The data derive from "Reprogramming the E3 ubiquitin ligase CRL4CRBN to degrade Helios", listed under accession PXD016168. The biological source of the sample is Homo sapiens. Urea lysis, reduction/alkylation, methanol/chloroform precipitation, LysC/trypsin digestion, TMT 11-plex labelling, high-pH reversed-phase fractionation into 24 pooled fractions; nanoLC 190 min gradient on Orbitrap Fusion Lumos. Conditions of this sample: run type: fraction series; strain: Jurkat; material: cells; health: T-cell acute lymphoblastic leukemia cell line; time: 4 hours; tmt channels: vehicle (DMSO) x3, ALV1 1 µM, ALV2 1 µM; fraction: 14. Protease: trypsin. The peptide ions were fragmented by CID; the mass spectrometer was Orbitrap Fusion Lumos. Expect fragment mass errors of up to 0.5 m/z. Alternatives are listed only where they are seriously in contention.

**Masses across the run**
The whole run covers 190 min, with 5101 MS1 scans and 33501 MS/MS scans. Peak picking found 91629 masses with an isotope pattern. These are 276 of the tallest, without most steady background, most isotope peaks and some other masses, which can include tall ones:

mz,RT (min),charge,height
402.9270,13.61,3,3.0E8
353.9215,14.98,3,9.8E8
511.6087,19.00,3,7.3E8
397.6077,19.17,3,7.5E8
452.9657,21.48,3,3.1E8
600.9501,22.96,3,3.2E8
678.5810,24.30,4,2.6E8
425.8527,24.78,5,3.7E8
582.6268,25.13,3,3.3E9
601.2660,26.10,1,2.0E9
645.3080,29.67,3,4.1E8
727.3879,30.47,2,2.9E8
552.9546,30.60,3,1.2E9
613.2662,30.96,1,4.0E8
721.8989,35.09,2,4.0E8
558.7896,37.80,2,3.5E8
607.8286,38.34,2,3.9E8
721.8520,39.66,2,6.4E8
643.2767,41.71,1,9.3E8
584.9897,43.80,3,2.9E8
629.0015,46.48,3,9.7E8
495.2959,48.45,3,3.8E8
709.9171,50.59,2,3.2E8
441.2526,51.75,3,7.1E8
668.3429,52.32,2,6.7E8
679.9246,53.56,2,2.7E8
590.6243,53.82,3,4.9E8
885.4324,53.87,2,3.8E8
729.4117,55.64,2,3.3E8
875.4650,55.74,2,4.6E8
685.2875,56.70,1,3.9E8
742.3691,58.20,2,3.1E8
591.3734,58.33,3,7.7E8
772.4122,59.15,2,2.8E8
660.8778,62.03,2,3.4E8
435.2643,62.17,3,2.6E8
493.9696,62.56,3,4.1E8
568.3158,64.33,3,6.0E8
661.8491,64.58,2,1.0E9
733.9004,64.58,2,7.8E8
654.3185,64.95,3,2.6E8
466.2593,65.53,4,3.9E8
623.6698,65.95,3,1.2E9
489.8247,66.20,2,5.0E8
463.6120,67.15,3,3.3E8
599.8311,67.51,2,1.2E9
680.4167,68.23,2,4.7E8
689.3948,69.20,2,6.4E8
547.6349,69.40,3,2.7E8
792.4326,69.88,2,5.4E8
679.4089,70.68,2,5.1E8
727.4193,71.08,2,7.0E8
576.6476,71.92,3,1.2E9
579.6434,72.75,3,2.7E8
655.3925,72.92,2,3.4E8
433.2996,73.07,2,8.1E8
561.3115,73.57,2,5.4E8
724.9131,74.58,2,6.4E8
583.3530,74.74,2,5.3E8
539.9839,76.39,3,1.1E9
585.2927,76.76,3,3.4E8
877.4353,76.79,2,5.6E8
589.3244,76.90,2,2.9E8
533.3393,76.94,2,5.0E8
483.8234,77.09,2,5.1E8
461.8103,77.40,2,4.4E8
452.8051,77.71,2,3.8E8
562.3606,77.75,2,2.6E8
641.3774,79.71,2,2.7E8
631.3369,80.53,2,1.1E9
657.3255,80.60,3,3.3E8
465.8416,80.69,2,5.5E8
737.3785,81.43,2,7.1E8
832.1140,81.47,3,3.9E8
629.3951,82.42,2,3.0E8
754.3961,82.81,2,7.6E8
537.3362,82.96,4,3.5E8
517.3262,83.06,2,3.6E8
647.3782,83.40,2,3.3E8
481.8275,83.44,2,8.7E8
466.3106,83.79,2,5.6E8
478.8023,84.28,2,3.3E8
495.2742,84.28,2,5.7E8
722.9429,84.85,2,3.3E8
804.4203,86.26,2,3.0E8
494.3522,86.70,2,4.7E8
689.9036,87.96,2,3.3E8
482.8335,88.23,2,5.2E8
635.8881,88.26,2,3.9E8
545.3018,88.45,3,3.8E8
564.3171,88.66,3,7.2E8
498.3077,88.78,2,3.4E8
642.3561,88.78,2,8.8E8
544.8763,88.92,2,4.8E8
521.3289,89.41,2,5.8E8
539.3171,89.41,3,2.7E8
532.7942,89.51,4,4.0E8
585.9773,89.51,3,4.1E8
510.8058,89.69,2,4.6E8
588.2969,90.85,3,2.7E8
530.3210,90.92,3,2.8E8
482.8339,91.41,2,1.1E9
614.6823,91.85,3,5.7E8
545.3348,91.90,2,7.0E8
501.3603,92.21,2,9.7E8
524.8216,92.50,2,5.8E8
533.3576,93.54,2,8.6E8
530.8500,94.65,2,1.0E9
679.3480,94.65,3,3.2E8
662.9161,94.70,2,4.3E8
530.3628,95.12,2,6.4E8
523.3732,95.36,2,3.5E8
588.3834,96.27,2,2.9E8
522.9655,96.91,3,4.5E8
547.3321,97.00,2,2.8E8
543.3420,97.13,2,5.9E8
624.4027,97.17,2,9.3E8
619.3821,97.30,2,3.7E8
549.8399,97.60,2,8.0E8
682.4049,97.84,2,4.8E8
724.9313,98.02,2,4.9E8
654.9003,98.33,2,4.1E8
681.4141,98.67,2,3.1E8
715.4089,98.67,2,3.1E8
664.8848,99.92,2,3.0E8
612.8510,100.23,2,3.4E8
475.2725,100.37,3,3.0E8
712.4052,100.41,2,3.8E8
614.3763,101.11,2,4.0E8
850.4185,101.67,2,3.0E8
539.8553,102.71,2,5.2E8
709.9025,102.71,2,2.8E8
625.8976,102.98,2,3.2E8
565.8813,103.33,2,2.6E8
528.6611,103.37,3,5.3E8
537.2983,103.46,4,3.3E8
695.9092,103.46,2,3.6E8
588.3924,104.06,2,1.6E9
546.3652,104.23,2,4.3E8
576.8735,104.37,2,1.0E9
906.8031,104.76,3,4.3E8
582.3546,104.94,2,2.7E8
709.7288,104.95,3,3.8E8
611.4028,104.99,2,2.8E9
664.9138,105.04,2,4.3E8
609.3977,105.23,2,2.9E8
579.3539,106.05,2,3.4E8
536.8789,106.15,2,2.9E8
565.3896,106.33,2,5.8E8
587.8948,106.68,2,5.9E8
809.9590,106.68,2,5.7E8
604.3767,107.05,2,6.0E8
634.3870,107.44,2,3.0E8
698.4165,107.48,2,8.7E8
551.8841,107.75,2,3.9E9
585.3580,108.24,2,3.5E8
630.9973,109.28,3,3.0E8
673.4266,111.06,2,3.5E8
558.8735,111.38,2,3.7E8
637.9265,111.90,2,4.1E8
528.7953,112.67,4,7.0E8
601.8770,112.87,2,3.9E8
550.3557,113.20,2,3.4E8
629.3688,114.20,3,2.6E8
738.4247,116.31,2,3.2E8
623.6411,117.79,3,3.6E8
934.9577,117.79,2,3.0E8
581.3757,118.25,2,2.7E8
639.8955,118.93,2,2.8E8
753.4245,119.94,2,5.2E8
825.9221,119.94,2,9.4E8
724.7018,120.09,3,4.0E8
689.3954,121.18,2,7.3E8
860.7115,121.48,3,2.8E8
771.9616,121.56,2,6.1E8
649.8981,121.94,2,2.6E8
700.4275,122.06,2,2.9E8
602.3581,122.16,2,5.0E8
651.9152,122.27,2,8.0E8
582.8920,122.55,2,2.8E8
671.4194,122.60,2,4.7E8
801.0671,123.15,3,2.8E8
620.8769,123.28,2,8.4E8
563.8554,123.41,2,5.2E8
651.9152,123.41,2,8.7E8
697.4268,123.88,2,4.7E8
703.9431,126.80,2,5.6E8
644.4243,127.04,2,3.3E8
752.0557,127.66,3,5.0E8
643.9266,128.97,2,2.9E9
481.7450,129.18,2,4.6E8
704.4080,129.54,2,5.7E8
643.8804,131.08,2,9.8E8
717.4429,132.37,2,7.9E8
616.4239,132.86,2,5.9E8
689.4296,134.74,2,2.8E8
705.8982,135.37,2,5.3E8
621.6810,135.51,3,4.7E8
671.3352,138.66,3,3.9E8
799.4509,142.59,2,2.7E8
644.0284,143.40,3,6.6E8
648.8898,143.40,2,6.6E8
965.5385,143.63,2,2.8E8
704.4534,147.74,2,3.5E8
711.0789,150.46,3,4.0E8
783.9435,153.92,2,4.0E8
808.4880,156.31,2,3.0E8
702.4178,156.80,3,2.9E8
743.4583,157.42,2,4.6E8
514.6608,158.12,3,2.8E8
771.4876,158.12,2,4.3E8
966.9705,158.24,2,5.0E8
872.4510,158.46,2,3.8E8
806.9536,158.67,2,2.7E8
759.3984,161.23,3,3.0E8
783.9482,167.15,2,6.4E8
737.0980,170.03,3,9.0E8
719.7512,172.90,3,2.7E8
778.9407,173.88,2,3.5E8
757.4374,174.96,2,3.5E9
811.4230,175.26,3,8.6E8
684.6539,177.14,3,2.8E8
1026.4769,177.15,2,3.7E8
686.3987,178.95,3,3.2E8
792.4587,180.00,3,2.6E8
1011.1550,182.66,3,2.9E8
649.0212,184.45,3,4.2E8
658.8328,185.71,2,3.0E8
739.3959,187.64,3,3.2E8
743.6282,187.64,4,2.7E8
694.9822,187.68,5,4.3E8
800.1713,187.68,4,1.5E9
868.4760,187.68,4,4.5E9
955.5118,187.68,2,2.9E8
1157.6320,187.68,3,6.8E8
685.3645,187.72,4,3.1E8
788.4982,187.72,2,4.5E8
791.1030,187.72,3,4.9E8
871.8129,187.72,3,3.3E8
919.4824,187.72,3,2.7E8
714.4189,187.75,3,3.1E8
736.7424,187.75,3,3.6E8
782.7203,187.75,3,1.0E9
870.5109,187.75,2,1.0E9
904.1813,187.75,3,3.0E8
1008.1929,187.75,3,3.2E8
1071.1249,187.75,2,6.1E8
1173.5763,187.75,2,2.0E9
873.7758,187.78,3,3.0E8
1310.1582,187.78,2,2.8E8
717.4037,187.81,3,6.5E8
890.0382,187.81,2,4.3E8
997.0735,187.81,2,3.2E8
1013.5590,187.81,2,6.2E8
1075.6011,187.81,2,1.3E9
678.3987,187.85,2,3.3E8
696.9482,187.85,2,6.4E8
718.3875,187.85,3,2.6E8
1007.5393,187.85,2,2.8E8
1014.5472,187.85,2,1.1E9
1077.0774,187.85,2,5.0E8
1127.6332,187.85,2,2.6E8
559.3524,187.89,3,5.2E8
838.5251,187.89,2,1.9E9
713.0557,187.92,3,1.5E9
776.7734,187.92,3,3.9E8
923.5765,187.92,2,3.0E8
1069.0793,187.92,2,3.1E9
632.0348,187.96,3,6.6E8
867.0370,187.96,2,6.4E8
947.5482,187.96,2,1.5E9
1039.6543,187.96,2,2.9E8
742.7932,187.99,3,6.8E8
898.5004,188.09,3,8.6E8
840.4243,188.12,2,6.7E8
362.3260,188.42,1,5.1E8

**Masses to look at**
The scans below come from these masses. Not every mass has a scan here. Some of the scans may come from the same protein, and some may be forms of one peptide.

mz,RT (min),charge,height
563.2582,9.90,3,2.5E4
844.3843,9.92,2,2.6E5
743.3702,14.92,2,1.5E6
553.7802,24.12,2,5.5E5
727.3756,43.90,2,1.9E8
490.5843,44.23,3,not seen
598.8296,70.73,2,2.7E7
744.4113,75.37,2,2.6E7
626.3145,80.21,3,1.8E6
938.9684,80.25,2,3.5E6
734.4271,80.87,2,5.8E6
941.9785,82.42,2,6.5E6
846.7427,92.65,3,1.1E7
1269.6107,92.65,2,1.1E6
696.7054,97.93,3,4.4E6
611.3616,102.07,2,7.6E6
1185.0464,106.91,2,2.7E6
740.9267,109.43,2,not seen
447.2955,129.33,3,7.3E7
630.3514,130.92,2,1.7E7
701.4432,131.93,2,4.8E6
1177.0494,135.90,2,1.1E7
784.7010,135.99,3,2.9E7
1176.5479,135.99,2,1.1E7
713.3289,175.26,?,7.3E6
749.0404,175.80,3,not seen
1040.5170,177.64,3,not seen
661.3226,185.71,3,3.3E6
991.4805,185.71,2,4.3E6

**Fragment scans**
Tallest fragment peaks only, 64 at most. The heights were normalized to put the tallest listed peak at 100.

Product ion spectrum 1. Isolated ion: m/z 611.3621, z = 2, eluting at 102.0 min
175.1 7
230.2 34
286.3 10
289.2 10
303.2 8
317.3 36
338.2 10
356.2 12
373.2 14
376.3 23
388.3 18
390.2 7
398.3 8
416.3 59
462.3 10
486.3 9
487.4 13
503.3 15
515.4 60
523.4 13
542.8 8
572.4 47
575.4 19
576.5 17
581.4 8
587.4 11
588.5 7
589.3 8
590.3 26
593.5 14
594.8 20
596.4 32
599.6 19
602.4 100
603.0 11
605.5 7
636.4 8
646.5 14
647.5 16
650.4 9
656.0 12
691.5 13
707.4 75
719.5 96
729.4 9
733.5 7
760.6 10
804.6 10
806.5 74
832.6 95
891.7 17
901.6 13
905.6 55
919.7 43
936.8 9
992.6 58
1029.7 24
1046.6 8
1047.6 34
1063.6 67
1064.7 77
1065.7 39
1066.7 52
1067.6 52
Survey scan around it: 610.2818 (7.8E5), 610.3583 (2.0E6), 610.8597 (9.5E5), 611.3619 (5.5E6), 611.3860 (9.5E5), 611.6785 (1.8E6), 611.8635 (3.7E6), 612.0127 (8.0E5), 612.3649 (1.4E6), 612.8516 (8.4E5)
Likeliest peptide: [+229.1629]-SVVGFLSQR
Posterior probability: 99%
From: DDB1- and CUL4-associated factor 5 (DCAF5, Q96JK2)
Interpreted peaks:
602.4 → prec-H2O^2
719.5 → b5
832.6 → b6
707.4 → y6
806.5 → y7
515.4 → b3
416.3 → b2
905.6 → y8
572.4 → b4
919.7 → b7
317.3 → b1
1047.6 → b8
1029.7 → b8-H2O
388.3 → a2
503.3 → y4
373.2 → y3-NH3
901.6 → b7-H2O
691.5 → a5
487.4 → a3
286.3 → y2-NH3
289.2 → a1
804.6 → a6
486.3 → y4-NH3
650.4 → y5
398.3 → b2-H2O
303.2 → y2
175.1 → y1
390.2 → y3

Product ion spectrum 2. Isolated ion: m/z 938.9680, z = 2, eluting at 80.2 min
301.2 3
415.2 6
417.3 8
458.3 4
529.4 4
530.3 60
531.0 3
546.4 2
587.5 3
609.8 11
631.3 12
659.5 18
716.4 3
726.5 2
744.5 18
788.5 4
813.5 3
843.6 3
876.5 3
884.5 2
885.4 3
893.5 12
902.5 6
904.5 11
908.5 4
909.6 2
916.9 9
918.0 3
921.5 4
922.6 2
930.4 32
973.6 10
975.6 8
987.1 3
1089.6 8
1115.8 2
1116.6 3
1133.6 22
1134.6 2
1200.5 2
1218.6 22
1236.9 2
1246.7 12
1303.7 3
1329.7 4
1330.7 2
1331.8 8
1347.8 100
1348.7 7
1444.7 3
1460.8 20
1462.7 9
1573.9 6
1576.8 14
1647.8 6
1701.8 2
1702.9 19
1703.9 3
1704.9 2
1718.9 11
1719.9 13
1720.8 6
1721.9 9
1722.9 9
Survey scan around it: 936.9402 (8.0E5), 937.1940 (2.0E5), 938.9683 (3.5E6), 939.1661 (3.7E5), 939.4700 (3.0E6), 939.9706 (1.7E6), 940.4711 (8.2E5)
Likeliest peptide: [+229.1629]-ANDTIC[+57.0215]ANELEIER
Posterior probability: 99%
From: Centrosomal protein of 63 kDa (CEP63, Q96MT8)
Interpreted peaks:
1347.8 → y11
530.3 → b3
930.4 → prec-H2O^2
1133.6 → y9
1218.6 → b9
1460.8 → b11
1702.9 → b13
744.5 → b5
659.5 → y5
1576.8 → y13
631.3 → b4
1246.7 → y10
904.5 → b6
973.6 → y8
1462.7 → y12
975.6 → b7
1331.8 → b10
417.3 → y3
1089.6 → b8
1348.7 → y11 13C
902.5 → y7
1573.9 → b12
415.2 → b2
788.5 → y6
1329.7 → y11-H2O
529.4 → y4-NH3
716.4 → a5
301.2 → b1
1116.6 → y9-NH3
876.5 → a6
1303.7 → a10
1444.7 → y12-H2O
1703.9 → b13 13C
885.4 → y7-NH3
726.5 → b5-H2O
884.5 → y7-H2O
546.4 → y4
1134.6 → y9 13C

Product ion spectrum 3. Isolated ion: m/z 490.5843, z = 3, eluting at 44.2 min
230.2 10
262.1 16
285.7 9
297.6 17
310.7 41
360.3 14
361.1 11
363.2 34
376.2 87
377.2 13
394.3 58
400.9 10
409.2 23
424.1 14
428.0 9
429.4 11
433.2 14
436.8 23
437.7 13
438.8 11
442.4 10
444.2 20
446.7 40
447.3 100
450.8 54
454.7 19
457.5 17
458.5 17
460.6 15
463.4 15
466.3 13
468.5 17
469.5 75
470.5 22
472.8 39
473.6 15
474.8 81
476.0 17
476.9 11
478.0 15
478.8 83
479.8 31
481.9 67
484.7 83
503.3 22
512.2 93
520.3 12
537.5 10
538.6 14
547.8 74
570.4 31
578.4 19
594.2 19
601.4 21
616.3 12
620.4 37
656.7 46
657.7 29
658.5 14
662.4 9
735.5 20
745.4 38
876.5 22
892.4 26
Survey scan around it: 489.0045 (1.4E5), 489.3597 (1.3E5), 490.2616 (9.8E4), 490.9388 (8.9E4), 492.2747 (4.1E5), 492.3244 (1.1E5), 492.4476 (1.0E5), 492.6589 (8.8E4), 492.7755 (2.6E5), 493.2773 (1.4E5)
Likeliest peptide: [+229.1629]-QEEEM[+15.9949]MAK[+229.1629]
Posterior probability: 55%
Could also be: [+229.1629]-QEEEMM[+15.9949]AK[+229.1629] (40%)
From: Myosin-9 (MYH9, P35579)
Interpreted peaks, assuming the first:
447.3 → y2
512.2 → b6^2
376.2 → y1
484.7 → prec-H2O^3
547.8 → b7^2
446.7 → b5^2
745.4 → b4
363.2 → y4^2
892.4 → b5
578.4 → y3
377.2 → y1 13C
616.3 → b3
428.0 → y5^2

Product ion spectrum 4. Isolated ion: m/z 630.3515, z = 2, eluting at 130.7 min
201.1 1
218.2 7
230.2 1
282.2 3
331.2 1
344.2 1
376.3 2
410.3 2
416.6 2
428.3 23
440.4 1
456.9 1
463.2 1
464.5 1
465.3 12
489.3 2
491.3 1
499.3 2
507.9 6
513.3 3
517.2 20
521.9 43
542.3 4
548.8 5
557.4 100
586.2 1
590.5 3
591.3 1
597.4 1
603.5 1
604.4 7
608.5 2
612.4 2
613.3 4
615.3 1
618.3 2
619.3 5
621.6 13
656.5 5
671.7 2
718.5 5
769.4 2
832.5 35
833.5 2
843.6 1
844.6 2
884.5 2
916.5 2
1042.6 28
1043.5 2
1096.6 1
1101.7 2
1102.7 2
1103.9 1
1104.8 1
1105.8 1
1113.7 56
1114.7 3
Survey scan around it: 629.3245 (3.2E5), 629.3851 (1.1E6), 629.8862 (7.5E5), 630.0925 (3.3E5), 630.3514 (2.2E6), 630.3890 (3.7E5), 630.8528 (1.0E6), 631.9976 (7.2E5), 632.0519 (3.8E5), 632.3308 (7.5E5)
Likeliest peptide: [+229.1629]-NFINNPLAQ
Posterior probability: 99%
From: Myosin-9 (MYH9, P35579)
Interpreted peaks:
1113.7 → b8
832.5 → b5
1042.6 → b7
428.3 → y4
621.6 → prec-H2O^2
218.2 → y2
604.4 → b3
656.5 → y6
718.5 → b4
542.3 → y5
1114.7 → b8 13C
833.5 → b5 13C
1043.5 → b7 13C

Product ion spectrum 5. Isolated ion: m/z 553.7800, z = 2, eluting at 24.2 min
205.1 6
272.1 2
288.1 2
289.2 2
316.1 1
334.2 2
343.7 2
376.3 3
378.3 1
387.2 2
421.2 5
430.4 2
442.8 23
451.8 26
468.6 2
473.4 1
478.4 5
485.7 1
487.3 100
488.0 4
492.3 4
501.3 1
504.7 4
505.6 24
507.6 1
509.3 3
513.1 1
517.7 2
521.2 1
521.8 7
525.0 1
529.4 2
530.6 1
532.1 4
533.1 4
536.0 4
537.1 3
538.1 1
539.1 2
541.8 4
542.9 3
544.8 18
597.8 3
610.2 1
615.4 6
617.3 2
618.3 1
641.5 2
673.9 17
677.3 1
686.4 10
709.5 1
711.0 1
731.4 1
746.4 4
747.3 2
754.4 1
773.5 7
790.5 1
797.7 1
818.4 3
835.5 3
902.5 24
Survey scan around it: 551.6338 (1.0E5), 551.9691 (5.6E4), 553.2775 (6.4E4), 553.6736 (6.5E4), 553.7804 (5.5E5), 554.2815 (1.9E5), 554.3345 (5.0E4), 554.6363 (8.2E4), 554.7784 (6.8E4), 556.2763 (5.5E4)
Likeliest peptide: [+229.1629]-SLGQASEAD
Posterior probability: 99%
From: Apoptosis regulatory protein Siva (SIVA1, O15304)
Interpreted peaks:
487.3 → b3
902.5 → b7
544.8 → prec-H2O^2
686.4 → b5
773.5 → b6
615.4 → b4
205.1 → y2
421.2 → y4
492.3 → y5
289.2 → a1
334.2 → y3

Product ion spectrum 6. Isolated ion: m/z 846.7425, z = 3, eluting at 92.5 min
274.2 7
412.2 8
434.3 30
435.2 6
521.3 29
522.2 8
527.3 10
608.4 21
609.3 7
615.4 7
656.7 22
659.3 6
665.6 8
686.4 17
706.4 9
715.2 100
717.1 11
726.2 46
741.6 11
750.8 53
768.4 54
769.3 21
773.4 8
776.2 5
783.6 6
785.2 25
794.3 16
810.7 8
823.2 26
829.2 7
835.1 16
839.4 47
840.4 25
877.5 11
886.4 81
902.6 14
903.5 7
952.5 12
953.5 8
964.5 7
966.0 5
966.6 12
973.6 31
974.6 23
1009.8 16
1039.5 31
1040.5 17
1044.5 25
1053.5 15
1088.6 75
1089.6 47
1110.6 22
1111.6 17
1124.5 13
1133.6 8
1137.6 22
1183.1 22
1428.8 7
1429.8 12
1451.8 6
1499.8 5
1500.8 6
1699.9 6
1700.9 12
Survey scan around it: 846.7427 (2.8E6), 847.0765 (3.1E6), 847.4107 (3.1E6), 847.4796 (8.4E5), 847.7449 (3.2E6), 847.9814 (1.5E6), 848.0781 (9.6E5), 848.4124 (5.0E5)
Relative to scan 5, this peptide measures about 1431.66 Da heavier. Recurring here: scan 5's b4, b5, b6 and b7.
Likeliest peptide: [+229.1629]-SLGQASEADPSGVASIAC[+57.0215]SSC[+57.0215]VR
Posterior probability: 99%
From: Apoptosis regulatory protein Siva (SIVA1, O15304)
Interpreted peaks:
715.2 → b13^2
886.4 → b17^2
1088.6 → b9
768.4 → y6
750.8 → b14^2
1089.6 → b9 13C
839.4 → y7
726.2 → y14^2
973.6 → b8
1039.5 → y9
434.3 → y3
521.3 → y4
840.4 → y7 13C
785.2 → b15-H2O^2
974.6 → b8 13C
1110.6 → y10
656.7 → b12-H2O^2
608.4 → y5
769.3 → y6 13C
686.4 → b5
1040.5 → y9 13C
1009.8 → b19^2
794.3 → b15^2
902.6 → b7
952.5 → y8
741.6 → b14-H2O^2
717.1 → y14-H2O^2
773.4 → b6
522.2 → y4 13C
665.6 → b12^2
953.5 → y8 13C
615.4 → b4
903.5 → b7 13C
609.3 → y5 13C
1428.8 → b13
274.2 → y2
1699.9 → b16
783.6 → y15^2
435.2 → y3 13C
1499.8 → b14
966.0 → b18^2

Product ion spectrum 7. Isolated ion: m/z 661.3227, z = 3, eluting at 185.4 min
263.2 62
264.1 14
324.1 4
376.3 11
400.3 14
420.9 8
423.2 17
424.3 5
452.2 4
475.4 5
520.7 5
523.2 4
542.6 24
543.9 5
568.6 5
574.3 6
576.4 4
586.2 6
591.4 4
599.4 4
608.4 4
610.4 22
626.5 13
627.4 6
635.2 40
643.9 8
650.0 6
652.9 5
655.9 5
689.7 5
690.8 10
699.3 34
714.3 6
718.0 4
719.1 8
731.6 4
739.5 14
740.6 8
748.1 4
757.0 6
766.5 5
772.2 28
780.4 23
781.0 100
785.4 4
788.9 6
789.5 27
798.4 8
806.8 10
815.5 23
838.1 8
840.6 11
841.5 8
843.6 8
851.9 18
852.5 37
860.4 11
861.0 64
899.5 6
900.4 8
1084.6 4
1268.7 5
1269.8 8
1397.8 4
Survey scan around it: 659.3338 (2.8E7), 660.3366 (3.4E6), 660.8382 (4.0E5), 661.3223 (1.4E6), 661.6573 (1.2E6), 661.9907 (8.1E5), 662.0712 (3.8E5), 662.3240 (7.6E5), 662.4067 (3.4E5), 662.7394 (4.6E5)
Likeliest peptide: [+229.1629]-GLPELTNENAQYC[+57.0215]PF
Posterior probability: 90%
From: Glycogen debranching enzyme (AGL, P35573)
Interpreted peaks:
263.2 → y2
635.2 → b10^2
699.3 → b11^2
542.6 → b8^2
780.4 → b12^2
423.2 → y3
400.3 → b2
739.5 → b5
626.5 → b4 or b10-NH3^2
840.6 → b6
860.4 → b13^2
841.5 → b6 13C
740.6 → b5 13C
714.3 → y5
586.2 → y4
899.5 → y7
1268.7 → b10
424.3 → y3 13C
785.4 → y6
599.4 → b9^2
608.4 → b4-H2O

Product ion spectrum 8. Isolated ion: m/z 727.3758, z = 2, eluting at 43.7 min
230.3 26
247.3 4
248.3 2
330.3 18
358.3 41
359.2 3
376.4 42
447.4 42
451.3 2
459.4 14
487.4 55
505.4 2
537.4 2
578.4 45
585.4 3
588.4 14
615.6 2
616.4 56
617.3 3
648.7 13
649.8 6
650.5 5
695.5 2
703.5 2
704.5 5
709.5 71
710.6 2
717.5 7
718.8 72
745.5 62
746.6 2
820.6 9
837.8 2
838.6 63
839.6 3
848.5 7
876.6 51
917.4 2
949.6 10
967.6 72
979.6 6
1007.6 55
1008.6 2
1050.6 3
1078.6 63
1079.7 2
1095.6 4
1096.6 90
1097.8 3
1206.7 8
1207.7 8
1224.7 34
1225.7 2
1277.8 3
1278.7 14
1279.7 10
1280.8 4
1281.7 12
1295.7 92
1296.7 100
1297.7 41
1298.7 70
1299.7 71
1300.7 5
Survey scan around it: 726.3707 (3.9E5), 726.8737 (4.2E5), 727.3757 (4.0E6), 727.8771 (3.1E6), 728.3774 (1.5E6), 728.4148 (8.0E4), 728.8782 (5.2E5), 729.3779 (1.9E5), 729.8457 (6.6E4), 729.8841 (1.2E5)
Likeliest peptide: [+229.1629]-QEEEMMAK[+229.1629]
Posterior probability: 99%
From: Myosin-9 (MYH9, P35579)
Interpreted peaks:
1096.6 → y7
718.8 → prec-H2O^2
967.6 → y6
709.5 → y4
1078.6 → b7
838.6 → y5
745.5 → b4
616.4 → b3
487.4 → b2
1007.6 → b6
876.6 → b5
578.4 → y3
447.4 → y2
376.4 → y1
358.3 → b1
330.3 → a1
459.4 → a2
588.4 → a3
949.6 → y6-H2O
820.6 → y5-H2O
717.5 → a4
848.5 → a5
979.6 → a6
1050.6 → a7
1097.8 → y7 13C
359.2 → b1 13C
617.3 → b3 13C
839.6 → y5 13C
1079.7 → b7 13C
1008.6 → b6 13C
710.6 → y4 13C
746.6 → b4 13C

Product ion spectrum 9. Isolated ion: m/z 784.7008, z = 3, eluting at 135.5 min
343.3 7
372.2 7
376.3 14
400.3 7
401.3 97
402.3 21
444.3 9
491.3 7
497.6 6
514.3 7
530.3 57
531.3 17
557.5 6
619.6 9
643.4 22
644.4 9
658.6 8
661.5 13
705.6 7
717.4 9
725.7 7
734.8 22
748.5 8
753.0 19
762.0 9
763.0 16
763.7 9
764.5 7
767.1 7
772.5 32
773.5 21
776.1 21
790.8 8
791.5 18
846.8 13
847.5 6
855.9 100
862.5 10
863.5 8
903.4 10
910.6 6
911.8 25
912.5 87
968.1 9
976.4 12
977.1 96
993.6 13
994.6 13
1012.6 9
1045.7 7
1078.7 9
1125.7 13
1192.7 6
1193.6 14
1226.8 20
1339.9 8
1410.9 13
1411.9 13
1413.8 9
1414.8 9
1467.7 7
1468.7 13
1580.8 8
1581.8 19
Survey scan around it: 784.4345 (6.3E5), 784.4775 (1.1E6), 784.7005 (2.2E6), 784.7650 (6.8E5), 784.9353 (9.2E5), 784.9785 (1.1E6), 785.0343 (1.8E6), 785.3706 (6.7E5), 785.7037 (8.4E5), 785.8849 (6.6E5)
Likeliest peptide: [+229.1629]-VANFSNMDEDDIELEPER
Posterior probability: 99%
From: Chromodomain-helicase-DNA-binding protein 1 (CHD1, O14646)
Interpreted peaks:
855.9 → b13^2
401.3 → y3
977.1 → y16^2
530.3 → y4
772.5 → y6
643.4 → y5
734.8 → b11^2
402.3 → y3 13C
773.5 → y6 13C
531.3 → y4 13C
661.5 → b4
993.6 → b7
846.8 → y14^2 or b13-H2O^2
976.4 → b15^2 or b7-NH3
862.5 → b6
1012.6 → y17^2
619.6 → b9^2
1580.8 → b12
748.5 → b5
790.8 → b12^2
514.3 → b3
400.3 → b2
1467.7 → b11

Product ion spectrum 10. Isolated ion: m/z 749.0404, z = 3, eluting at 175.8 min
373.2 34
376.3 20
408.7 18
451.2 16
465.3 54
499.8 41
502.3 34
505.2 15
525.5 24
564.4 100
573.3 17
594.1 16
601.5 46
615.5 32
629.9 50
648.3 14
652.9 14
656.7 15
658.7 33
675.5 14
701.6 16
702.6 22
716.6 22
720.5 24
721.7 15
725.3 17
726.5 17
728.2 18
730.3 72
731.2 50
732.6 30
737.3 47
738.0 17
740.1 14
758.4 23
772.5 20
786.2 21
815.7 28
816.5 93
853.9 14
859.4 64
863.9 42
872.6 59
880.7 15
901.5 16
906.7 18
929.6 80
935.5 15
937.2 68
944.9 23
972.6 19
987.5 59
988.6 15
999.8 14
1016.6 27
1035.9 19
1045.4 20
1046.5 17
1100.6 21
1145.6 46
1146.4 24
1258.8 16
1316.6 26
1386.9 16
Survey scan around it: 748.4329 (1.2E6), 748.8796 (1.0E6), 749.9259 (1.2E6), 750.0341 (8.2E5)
Likeliest peptide: [+229.1629]-ELESQISELQEDLES[-18.0106]ER
Posterior probability: 60%
Could also be: [+229.1629]-ELESQISELQEDLESE[-18.0106]R (30%)
From: Myosin-9 (MYH9, P35579)
Interpreted peaks, assuming the first:
564.4 → b8-H2O^2
816.5 → b5
929.6 → b6
730.3 → y6
937.2 → b14^2
859.4 → y7
872.6 → b13^2
987.5 → y8
629.9 → b9^2
601.5 → b3
1145.6 → b8
373.2 → y3
502.3 → y4
658.7 → y11^2
615.5 → y5 or y10^2
1016.6 → b7
1316.6 → y11
758.4 → b11^2
1100.6 → y9
1386.9 → b10
901.5 → a6
1258.8 → b9
988.6 → y8 13C

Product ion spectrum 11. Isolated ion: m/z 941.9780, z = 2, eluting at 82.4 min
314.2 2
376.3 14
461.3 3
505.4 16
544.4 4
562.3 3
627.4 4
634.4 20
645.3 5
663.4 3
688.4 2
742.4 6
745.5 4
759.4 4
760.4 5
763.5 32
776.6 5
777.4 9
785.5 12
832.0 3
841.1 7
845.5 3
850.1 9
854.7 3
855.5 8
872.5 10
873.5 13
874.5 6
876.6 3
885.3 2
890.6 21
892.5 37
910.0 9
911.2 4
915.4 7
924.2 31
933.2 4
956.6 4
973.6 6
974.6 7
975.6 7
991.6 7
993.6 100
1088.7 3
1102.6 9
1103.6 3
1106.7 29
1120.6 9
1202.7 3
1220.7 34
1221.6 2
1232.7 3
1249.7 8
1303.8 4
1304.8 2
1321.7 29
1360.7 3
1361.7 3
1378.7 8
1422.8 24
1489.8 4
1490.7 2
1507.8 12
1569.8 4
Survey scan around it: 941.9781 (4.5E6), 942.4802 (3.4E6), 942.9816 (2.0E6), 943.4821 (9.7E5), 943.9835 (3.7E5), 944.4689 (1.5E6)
Likeliest peptide: IAEFTTNLTEEEEK[+229.1629]
Posterior probability: 99%
From: Myosin-9 (MYH9, P35579)
Interpreted peaks:
993.6 → y6
892.5 → y5
1220.7 → y8
763.5 → y4
1106.7 → y7
1321.7 → y9
1422.8 → y10
890.6 → b8
634.4 → y3
505.4 → y2
376.3 → y1
873.5 → b8-NH3
1507.8 → b13
785.5 → y11^2
872.5 → b8-H2O
1102.6 → b10-H2O
850.1 → y12^2
1120.6 → b10
777.4 → b7
1249.7 → b11
1378.7 → b12
991.6 → b9
975.6 → y6-H2O
974.6 → b9-NH3
973.6 → b9-H2O
645.3 → b6-H2O
760.4 → b7-NH3
759.4 → b7-H2O
933.2 → prec-H2O^2
1569.8 → y11
1489.8 → b13-H2O
745.5 → y4-H2O
544.4 → b5-H2O
1303.8 → y9-H2O
1088.7 → y7-H2O
461.3 → b4
1360.7 → b12-H2O
663.4 → b6
562.3 → b5
1232.7 → b11-NH3
1202.7 → y8-H2O
314.2 → b3

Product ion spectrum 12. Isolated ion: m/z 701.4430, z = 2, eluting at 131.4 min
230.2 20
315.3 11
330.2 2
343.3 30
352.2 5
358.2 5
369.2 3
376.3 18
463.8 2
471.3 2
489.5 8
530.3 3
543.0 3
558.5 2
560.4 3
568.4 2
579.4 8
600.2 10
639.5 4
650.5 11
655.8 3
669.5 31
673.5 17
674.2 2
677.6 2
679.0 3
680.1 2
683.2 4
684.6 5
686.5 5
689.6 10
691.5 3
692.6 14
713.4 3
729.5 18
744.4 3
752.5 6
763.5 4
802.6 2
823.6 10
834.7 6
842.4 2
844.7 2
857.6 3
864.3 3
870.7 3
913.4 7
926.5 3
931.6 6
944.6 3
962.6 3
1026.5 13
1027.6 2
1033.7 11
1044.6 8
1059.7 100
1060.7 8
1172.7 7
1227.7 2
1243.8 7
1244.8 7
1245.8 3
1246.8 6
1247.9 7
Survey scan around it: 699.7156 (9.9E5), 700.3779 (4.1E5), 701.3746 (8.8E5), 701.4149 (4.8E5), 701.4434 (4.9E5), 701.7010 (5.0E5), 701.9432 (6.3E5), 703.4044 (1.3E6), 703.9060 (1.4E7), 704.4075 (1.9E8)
Likeliest peptide: [+229.1629]-LPQALAPLPPR
Posterior probability: 99%
From: Vacuolar protein sorting-associated protein 37B (VPS37B, Q9H9H4)
Interpreted peaks:
1059.7 → y10
343.3 → b1
692.6 → prec-H2O^2
315.3 → a1
1033.7 → b8
650.5 → y6
823.6 → b6
579.4 → y5
1060.7 → y10 13C
834.7 → y8
752.5 → b5
352.2 → y3-NH3
763.5 → y7
639.5 → b4
962.6 → y9
369.2 → y3
944.6 → y9-H2O
1227.7 → b10
568.4 → b3

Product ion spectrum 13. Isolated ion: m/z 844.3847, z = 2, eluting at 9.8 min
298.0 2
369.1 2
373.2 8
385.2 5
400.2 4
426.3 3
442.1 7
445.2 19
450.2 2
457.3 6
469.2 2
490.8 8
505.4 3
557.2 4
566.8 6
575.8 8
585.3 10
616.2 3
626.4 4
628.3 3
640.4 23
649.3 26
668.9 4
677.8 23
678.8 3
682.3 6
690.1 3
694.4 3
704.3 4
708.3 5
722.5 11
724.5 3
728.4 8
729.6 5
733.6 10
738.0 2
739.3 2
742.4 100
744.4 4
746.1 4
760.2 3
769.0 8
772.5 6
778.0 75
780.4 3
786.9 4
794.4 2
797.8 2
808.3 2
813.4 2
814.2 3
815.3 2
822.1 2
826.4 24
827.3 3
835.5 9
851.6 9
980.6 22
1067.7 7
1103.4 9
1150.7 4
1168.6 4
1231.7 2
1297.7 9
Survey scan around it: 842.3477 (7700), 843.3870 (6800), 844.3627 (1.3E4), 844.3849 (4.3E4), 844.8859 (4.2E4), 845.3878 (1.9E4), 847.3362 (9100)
Likeliest peptide: [+229.1629]-QVQHEESTEGEAD
Posterior probability: 99%
From: Ubiquitin recognition factor in ER-associated degradation protein 1 (UFD1, Q92890)
Interpreted peaks:
742.4 → b11^2
778.0 → b12^2
649.3 → b9^2
677.8 → b10^2
980.6 → b6
722.5 → b4
585.3 → b3
733.6 → b11-H2O^2
1297.7 → b9
835.5 → prec-H2O^2
851.6 → b5
1103.4 → y10
373.2 → y4-H2O
1067.7 → b7
457.3 → b2
708.3 → y7
1168.6 → b8
1150.7 → b8-H2O
704.3 → b4-H2O
694.4 → a4
1231.7 → y11

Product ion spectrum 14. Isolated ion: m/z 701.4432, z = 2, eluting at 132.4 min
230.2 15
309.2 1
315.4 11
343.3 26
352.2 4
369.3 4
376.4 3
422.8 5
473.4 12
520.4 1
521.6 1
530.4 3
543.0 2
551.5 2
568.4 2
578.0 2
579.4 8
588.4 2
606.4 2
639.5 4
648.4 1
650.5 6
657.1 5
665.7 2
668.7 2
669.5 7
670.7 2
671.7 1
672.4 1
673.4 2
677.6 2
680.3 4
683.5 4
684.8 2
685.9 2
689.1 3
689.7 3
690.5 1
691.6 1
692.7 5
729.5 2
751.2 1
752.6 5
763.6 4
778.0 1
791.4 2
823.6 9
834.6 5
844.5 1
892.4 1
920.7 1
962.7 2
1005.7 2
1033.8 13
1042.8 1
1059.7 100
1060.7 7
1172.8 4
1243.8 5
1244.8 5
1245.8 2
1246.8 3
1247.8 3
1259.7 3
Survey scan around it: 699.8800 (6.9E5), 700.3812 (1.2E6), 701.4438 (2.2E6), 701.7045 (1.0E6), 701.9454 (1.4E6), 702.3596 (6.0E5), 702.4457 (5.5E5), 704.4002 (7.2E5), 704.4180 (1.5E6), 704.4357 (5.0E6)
Same precursor as scan 12. The peaks in common include scan 12's b8, y3, y5, y6, y7, y8, y9 and y10.
Likeliest peptide: [+229.1629]-LPQALAPLPPR
Posterior probability: 99%
From: Vacuolar protein sorting-associated protein 37B (VPS37B, Q9H9H4)
Interpreted peaks:
1059.7 → y10
343.3 → b1
1033.8 → b8
315.4 → a1
823.6 → b6
579.4 → y5
1060.7 → y10 13C
650.5 → y6
692.7 → prec-H2O^2
752.6 → b5
834.6 → y8
352.2 → y3-NH3
763.6 → y7
369.3 → y3
639.5 → b4
530.4 → y10^2
568.4 → b3
962.7 → y9

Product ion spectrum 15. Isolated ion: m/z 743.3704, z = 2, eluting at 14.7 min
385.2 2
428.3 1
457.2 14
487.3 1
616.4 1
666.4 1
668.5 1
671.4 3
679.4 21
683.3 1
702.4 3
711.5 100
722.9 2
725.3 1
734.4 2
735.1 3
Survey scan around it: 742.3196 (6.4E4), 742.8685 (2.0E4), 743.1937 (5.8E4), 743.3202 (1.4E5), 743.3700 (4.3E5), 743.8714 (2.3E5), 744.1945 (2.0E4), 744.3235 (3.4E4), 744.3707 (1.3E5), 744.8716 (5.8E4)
Likeliest peptide: [+229.1629]-QEEEM[+15.9949]M[+15.9949]AK[+229.1629]
Posterior probability: 90%
From: Myosin-9 (MYH9, P35579)
Interpreted peaks:
734.4 → prec-H2O^2

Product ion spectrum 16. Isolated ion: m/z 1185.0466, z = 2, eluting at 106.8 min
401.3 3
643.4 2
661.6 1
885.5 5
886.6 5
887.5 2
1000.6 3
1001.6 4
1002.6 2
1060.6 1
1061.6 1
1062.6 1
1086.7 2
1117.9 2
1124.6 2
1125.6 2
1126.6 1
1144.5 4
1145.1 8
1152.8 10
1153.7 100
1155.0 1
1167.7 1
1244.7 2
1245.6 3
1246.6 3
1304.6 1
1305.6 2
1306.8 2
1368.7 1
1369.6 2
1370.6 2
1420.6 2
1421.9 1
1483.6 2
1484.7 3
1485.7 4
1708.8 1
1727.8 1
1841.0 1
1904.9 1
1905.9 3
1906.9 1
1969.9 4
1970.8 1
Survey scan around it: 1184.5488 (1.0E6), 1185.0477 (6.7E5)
Likeliest peptide: [+229.1629]-VANFSNM[+15.9949]DEDDIELEPER with an M+1 precursor
Posterior probability: 90%
From: Chromodomain-helicase-DNA-binding protein 1 (CHD1, O14646)
Interpreted peaks:
885.5 → y7
401.3 → y3
1000.6 → y8
1244.7 → y10
1124.6 → b8
1708.8 → b13-NH3
1368.7 → b10

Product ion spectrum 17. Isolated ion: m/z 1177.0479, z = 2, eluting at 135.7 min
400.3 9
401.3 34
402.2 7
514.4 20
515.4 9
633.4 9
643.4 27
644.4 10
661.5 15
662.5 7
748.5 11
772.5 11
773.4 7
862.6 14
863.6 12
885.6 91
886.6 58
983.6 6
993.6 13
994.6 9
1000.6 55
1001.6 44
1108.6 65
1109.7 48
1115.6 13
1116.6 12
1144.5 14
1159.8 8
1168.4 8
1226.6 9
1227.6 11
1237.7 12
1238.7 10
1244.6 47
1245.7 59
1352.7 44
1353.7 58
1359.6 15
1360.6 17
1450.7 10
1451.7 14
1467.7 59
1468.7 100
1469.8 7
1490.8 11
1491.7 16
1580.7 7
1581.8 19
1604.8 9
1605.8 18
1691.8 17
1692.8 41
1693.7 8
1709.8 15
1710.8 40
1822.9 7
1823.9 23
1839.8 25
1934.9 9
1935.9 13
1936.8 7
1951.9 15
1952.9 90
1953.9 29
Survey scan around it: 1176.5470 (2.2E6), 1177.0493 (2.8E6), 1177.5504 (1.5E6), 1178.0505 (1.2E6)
Likeliest peptide: [+229.1629]-VANFSNMDEDDIELEPER with an M+1 precursor
Posterior probability: 98%
From: Chromodomain-helicase-DNA-binding protein 1 (CHD1, O14646)
Interpreted peaks:
885.6 → y7
1952.9 → y16
1108.6 → b8
1467.7 → b11
886.6 → y7 13C
1000.6 → y8
1109.7 → b8 13C
1244.6 → y10
1001.6 → y8 13C
1352.7 → b10
1692.8 → b13-NH3
401.3 → y3
1953.9 → y16 13C
643.4 → y5 or b4-H2O
514.4 → b3
1691.8 → y14
661.5 → b4
1359.6 → y11
1951.9 → b15
1709.8 → b13
862.6 → b6
1115.6 → y9
1935.9 → y16-NH3
993.6 → b7
1237.7 → b9
1116.6 → y9 13C
748.5 → b5
1227.6 → y10-NH3
772.5 → y6
1490.8 → y12
1238.7 → b9 13C
1450.7 → b11-NH3
400.3 → b2
1604.8 → y13
994.6 → b7 13C
633.4 → a4
1226.6 → y10-H2O
515.4 → b3 13C
1934.9 → b15-NH3 or y16-H2O
1168.4 → prec-NH3^2
1693.7 → b13-NH3 13C
1936.8 → y16-NH3 13C
662.5 → b4 13C
1580.7 → b12
402.2 → y3 13C
1822.9 → b14
773.4 → y6 13C
983.6 → y8-NH3

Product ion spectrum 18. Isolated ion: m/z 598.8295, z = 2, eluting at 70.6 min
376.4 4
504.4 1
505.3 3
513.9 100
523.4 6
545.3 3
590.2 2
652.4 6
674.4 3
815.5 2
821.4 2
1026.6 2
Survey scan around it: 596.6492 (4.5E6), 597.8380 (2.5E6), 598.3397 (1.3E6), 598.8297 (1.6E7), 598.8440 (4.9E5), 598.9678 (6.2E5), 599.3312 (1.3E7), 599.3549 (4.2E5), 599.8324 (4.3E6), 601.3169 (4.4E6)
Likeliest peptide: GIPNYEFK[+229.1629]
Posterior probability: 99%
From: Ubiquitin recognition factor in ER-associated degradation protein 1 (UFD1, Q92890)
Interpreted peaks:
513.9 → y6^2
652.4 → y3
523.4 → y2
376.4 → y1
545.3 → b5
674.4 → b6
815.5 → y4
1026.6 → y6
821.4 → b7

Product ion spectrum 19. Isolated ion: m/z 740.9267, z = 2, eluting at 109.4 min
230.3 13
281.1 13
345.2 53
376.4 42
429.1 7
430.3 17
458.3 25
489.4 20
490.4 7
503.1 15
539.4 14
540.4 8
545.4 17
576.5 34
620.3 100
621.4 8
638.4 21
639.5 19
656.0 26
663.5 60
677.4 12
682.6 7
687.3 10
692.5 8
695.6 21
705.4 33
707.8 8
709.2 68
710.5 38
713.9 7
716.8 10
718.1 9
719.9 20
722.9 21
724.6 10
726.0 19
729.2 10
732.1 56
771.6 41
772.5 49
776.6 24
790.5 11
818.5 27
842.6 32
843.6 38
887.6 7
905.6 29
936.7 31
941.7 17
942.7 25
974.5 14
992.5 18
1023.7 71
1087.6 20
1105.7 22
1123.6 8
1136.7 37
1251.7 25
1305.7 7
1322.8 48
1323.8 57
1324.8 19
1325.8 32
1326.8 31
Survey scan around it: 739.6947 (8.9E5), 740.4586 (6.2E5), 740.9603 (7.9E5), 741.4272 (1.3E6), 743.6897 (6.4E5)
Likeliest peptide: [+229.1629]-DISC[+57.0215]LSSLK[+229.1629]
Posterior probability: 99%
From: Transcription factor HIVEP2 (HIVEP2, P31629)
Interpreted peaks:
1023.7 → y7
663.5 → y4
732.1 → prec-H2O^2
345.2 → b1
376.4 → y1
1136.7 → y8
576.5 → y3
705.4 → b4
936.7 → y6
905.6 → b6
818.5 → b5
458.3 → b2
776.6 → y5
1105.7 → b8
1087.6 → b8-H2O
489.4 → y2
992.5 → b7
430.3 → a2
545.4 → b3
974.5 → b7-H2O
677.4 → a4
790.5 → a5
687.3 → b4-H2O
490.4 → y2 13C
887.6 → b6-H2O

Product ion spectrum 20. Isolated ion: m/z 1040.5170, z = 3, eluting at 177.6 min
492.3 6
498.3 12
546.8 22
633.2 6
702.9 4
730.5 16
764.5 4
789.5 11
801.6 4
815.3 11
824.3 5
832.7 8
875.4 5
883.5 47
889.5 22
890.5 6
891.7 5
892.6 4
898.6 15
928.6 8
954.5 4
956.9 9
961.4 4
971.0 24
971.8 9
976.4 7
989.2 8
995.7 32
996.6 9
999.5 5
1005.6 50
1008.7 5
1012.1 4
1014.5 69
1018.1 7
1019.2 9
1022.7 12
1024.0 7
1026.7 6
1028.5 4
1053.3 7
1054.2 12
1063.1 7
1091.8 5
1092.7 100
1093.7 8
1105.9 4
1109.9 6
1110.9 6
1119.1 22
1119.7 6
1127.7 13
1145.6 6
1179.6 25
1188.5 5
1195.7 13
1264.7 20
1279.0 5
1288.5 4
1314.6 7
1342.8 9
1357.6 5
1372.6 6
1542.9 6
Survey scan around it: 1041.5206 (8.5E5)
Likeliest peptide: [+229.1629]-FDIYDPFHPTDEAYSPPPAPEQK[+229.1629]
Posterior probability: 99%
From: Splicing factor, arginine/serine-rich 19 (SCAF1, Q9H7N4)
Interpreted peaks:
1092.7 → y8
1014.5 → b15^2
1005.6 → b15-H2O^2
883.5 → b5
995.7 → y7
1179.6 → y9
971.0 → b14^2
889.5 → b13^2
1119.1 → y18^2
546.8 → y8^2
1264.7 → b8
730.5 → y4
898.6 → y6
1195.7 → b19^2
1127.7 → b7
1054.2 → b16-H2O^2
498.3 → y7^2
789.5 → b11^2
996.6 → y7 13C
1342.8 → y10
928.6 → y15^2
1093.7 → y8 13C
1063.1 → b16^2
492.3 → b2
1542.9 → y12
801.6 → y5

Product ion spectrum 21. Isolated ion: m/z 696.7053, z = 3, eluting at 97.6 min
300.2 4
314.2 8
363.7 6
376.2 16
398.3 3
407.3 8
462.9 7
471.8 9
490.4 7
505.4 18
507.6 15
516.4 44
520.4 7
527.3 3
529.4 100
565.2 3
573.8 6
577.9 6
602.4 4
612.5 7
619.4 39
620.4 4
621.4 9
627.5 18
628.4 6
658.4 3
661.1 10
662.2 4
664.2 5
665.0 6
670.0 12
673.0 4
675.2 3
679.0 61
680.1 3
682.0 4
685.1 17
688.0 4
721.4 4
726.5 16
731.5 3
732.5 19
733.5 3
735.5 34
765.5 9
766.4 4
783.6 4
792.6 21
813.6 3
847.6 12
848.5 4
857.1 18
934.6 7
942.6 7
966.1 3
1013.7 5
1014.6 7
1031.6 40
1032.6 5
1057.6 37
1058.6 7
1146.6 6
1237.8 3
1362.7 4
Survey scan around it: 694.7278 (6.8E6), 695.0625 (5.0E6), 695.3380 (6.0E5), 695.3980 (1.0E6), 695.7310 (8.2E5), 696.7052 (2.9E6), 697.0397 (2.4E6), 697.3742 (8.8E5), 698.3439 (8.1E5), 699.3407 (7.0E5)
Likeliest peptide: [+229.1629]-LFHVSEDPSDLNEK[+229.1629]
Posterior probability: 99%
From: Glycogen debranching enzyme (AGL, P35573)
Interpreted peaks:
529.4 → b7^2
679.0 → b10^2
516.4 → y7^2
1031.6 → y7
619.4 → y3
1057.6 → b7
735.5 → b11^2
792.6 → b12^2
732.5 → y4
857.1 → b13^2
505.4 → y2
627.5 → b3
376.2 → y1
726.5 → b4
670.0 → b10-H2O^2
847.6 → y5
621.4 → b9^2
471.8 → b6^2
407.3 → b5^2
490.4 → b2
942.6 → b6
520.4 → b7-H2O^2
1014.6 → y7-NH3
934.6 → y6
1058.6 → b7 13C
1146.6 → y8
577.9 → b8^2
573.8 → y8^2
628.4 → b3 13C
1032.6 → y7 13C
682.0 → y10^2
848.5 → y5 13C
1362.7 → y10
602.4 → y3-NH3
620.4 → y3 13C
733.5 → y4 13C
731.5 → y11^2
813.6 → b5

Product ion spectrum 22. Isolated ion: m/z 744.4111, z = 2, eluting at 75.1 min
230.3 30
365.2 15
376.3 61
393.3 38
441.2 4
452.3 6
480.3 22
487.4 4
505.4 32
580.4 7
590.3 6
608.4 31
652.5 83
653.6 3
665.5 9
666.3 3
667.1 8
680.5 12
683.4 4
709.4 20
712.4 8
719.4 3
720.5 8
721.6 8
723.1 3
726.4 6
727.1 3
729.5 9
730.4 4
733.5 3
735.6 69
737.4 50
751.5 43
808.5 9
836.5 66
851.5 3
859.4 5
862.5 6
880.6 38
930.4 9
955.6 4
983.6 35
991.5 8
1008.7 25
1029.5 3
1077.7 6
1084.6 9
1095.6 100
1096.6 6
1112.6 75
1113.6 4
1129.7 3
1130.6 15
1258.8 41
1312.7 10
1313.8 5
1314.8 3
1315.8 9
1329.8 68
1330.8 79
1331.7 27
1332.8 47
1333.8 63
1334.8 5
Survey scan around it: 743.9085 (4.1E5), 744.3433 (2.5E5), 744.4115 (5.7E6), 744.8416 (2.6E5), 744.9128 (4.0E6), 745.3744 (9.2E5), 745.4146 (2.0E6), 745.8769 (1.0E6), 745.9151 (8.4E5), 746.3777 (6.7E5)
Likeliest peptide: [+229.1629]-YSQEVFEK[+229.1629]
Posterior probability: 99%
From: Apoptosis regulatory protein Siva (SIVA1, O15304)
Interpreted peaks:
1095.6 → y7
652.5 → y3
1112.6 → b7
735.6 → prec-H2O^2
836.5 → b5
376.3 → y1
737.4 → b4
751.5 → y4
393.3 → b1
880.6 → y5
983.6 → b6
505.4 → y2
608.4 → b3
1008.7 → y6
480.3 → b2
709.4 → a4
365.2 → a1
808.5 → a5
1084.6 → a7
720.5 → b4-NH3
991.5 → y6-NH3
580.4 → a3
590.3 → b3-H2O
452.3 → a2
1077.7 → y7-H2O
1096.6 → y7 13C
862.5 → y5-H2O
487.4 → y2-H2O
1113.6 → b7 13C
955.6 → a6
719.4 → b4-H2O
653.6 → y3 13C
733.5 → y4-H2O

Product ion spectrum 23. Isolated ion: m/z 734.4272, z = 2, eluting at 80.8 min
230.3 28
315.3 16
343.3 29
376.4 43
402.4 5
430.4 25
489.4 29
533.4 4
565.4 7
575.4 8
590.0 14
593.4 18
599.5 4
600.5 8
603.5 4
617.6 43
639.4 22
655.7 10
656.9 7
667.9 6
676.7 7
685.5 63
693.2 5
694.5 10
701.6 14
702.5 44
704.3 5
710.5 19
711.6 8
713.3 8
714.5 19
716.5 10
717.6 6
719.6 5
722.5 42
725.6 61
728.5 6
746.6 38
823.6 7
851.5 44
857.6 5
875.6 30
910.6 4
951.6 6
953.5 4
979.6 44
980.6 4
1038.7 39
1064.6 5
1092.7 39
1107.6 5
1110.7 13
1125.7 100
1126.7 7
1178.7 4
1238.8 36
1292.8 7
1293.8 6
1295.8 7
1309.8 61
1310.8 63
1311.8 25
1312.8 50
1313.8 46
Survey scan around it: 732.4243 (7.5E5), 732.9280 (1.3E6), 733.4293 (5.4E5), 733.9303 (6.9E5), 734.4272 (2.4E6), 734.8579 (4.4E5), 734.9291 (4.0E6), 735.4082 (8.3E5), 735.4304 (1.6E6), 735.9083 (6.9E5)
Likeliest peptide: [+229.1629]-LSYEEQLK[+229.1629]
Posterior probability: 99%
From: tRNA (uracil-5-)-methyltransferase homolog B (TRMT2B, Q96GJ1)
Interpreted peaks:
1125.7 → y7
725.6 → prec-H2O^2
851.5 → b5
979.6 → b6
617.6 → y3
376.4 → y1
722.5 → b4
1092.7 → b7
1038.7 → y6
746.6 → y4
875.6 → y5
489.4 → y2
343.3 → b1
430.4 → b2
593.4 → b3
315.3 → a1
694.5 → a4
575.4 → b3-H2O
600.5 → y3-NH3
1126.7 → y7 13C
823.6 → a5
565.4 → a3
951.6 → a6
728.5 → y4-H2O
857.6 → y5-H2O
402.4 → a2
1064.6 → a7
1107.6 → y7-H2O
599.5 → y3-H2O
980.6 → b6 13C

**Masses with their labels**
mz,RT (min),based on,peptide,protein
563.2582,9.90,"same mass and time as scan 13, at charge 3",[+229.1629]-QVQHEESTEGEAD,UFD1
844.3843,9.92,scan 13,[+229.1629]-QVQHEESTEGEAD,UFD1
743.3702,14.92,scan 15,[+229.1629]-QEEEM[+15.9949]M[+15.9949]AK[+229.1629],MYH9
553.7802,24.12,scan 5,[+229.1629]-SLGQASEAD,SIVA1
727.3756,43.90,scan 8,[+229.1629]-QEEEMMAK[+229.1629],MYH9
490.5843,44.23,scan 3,[+229.1629]-QEEEM[+15.9949]MAK[+229.1629] (site uncertain),MYH9
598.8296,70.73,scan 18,GIPNYEFK[+229.1629],UFD1
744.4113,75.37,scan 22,[+229.1629]-YSQEVFEK[+229.1629],SIVA1
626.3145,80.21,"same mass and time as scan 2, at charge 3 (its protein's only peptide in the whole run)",[+229.1629]-ANDTIC[+57.0215]ANELEIER,CEP63 (rests on one peptide)
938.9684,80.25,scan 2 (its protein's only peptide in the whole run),[+229.1629]-ANDTIC[+57.0215]ANELEIER,CEP63 (rests on one peptide)
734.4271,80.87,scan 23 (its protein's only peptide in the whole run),[+229.1629]-LSYEEQLK[+229.1629],TRMT2B (rests on one peptide)
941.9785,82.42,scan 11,IAEFTTNLTEEEEK[+229.1629],MYH9
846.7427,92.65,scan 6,[+229.1629]-SLGQASEADPSGVASIAC[+57.0215]SSC[+57.0215]VR,SIVA1
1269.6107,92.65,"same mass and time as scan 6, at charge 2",[+229.1629]-SLGQASEADPSGVASIAC[+57.0215]SSC[+57.0215]VR,SIVA1
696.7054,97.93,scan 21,[+229.1629]-LFHVSEDPSDLNEK[+229.1629],AGL
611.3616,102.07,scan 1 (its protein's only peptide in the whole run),[+229.1629]-SVVGFLSQR,DCAF5 (rests on one peptide)
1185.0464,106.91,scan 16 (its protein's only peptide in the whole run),[+229.1629]-VANFSNM[+15.9949]DEDDIELEPER with an M+1 precursor,CHD1 (rests on one peptide)
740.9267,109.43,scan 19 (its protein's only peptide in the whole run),[+229.1629]-DISC[+57.0215]LSSLK[+229.1629],HIVEP2 (rests on one peptide)
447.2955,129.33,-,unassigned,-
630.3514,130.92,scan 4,[+229.1629]-NFINNPLAQ,MYH9
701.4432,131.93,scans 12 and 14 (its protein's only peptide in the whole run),[+229.1629]-LPQALAPLPPR,VPS37B (rests on one peptide)
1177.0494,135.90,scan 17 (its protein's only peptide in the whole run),[+229.1629]-VANFSNMDEDDIELEPER with an M+1 precursor,CHD1 (rests on one peptide)
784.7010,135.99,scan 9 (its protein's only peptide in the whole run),[+229.1629]-VANFSNMDEDDIELEPER,CHD1 (rests on one peptide)
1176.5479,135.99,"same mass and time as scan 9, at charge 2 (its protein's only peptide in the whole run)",[+229.1629]-VANFSNMDEDDIELEPER,CHD1 (rests on one peptide)
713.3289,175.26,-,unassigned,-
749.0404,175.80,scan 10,[+229.1629]-ELESQISELQEDLES[-18.0106]ER (site uncertain),MYH9
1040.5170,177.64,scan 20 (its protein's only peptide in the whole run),[+229.1629]-FDIYDPFHPTDEAYSPPPAPEQK[+229.1629],SCAF1 (rests on one peptide)
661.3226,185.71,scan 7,[+229.1629]-GLPELTNENAQYC[+57.0215]PF,AGL
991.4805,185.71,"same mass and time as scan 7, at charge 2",[+229.1629]-GLPELTNENAQYC[+57.0215]PF,AGL

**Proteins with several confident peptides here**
- Scans 3, 4, 8, 10, 11 and 15: 4 peptides of Myosin-9 (MYH9, P35579). These scans cover residues 15-23, 843-850, 1001-1014 and 1108-1124 of its 1960 residues.
- Scans 5, 6 and 22: 3 peptides of Apoptosis regulatory protein Siva (SIVA1, O15304). These scans cover residues 34-41 and 97-119 of its 175 residues.
- Scans 7 and 21: 2 peptides of Glycogen debranching enzyme (AGL, P35573). These scans cover residues 1338-1351 and 1499-1513 of its 1532 residues.
- Scans 13 and 18: 2 peptides of Ubiquitin recognition factor in ER-associated degradation protein 1 (UFD1, Q92890). These scans cover residues 203-215 and 257-264 of its 307 residues.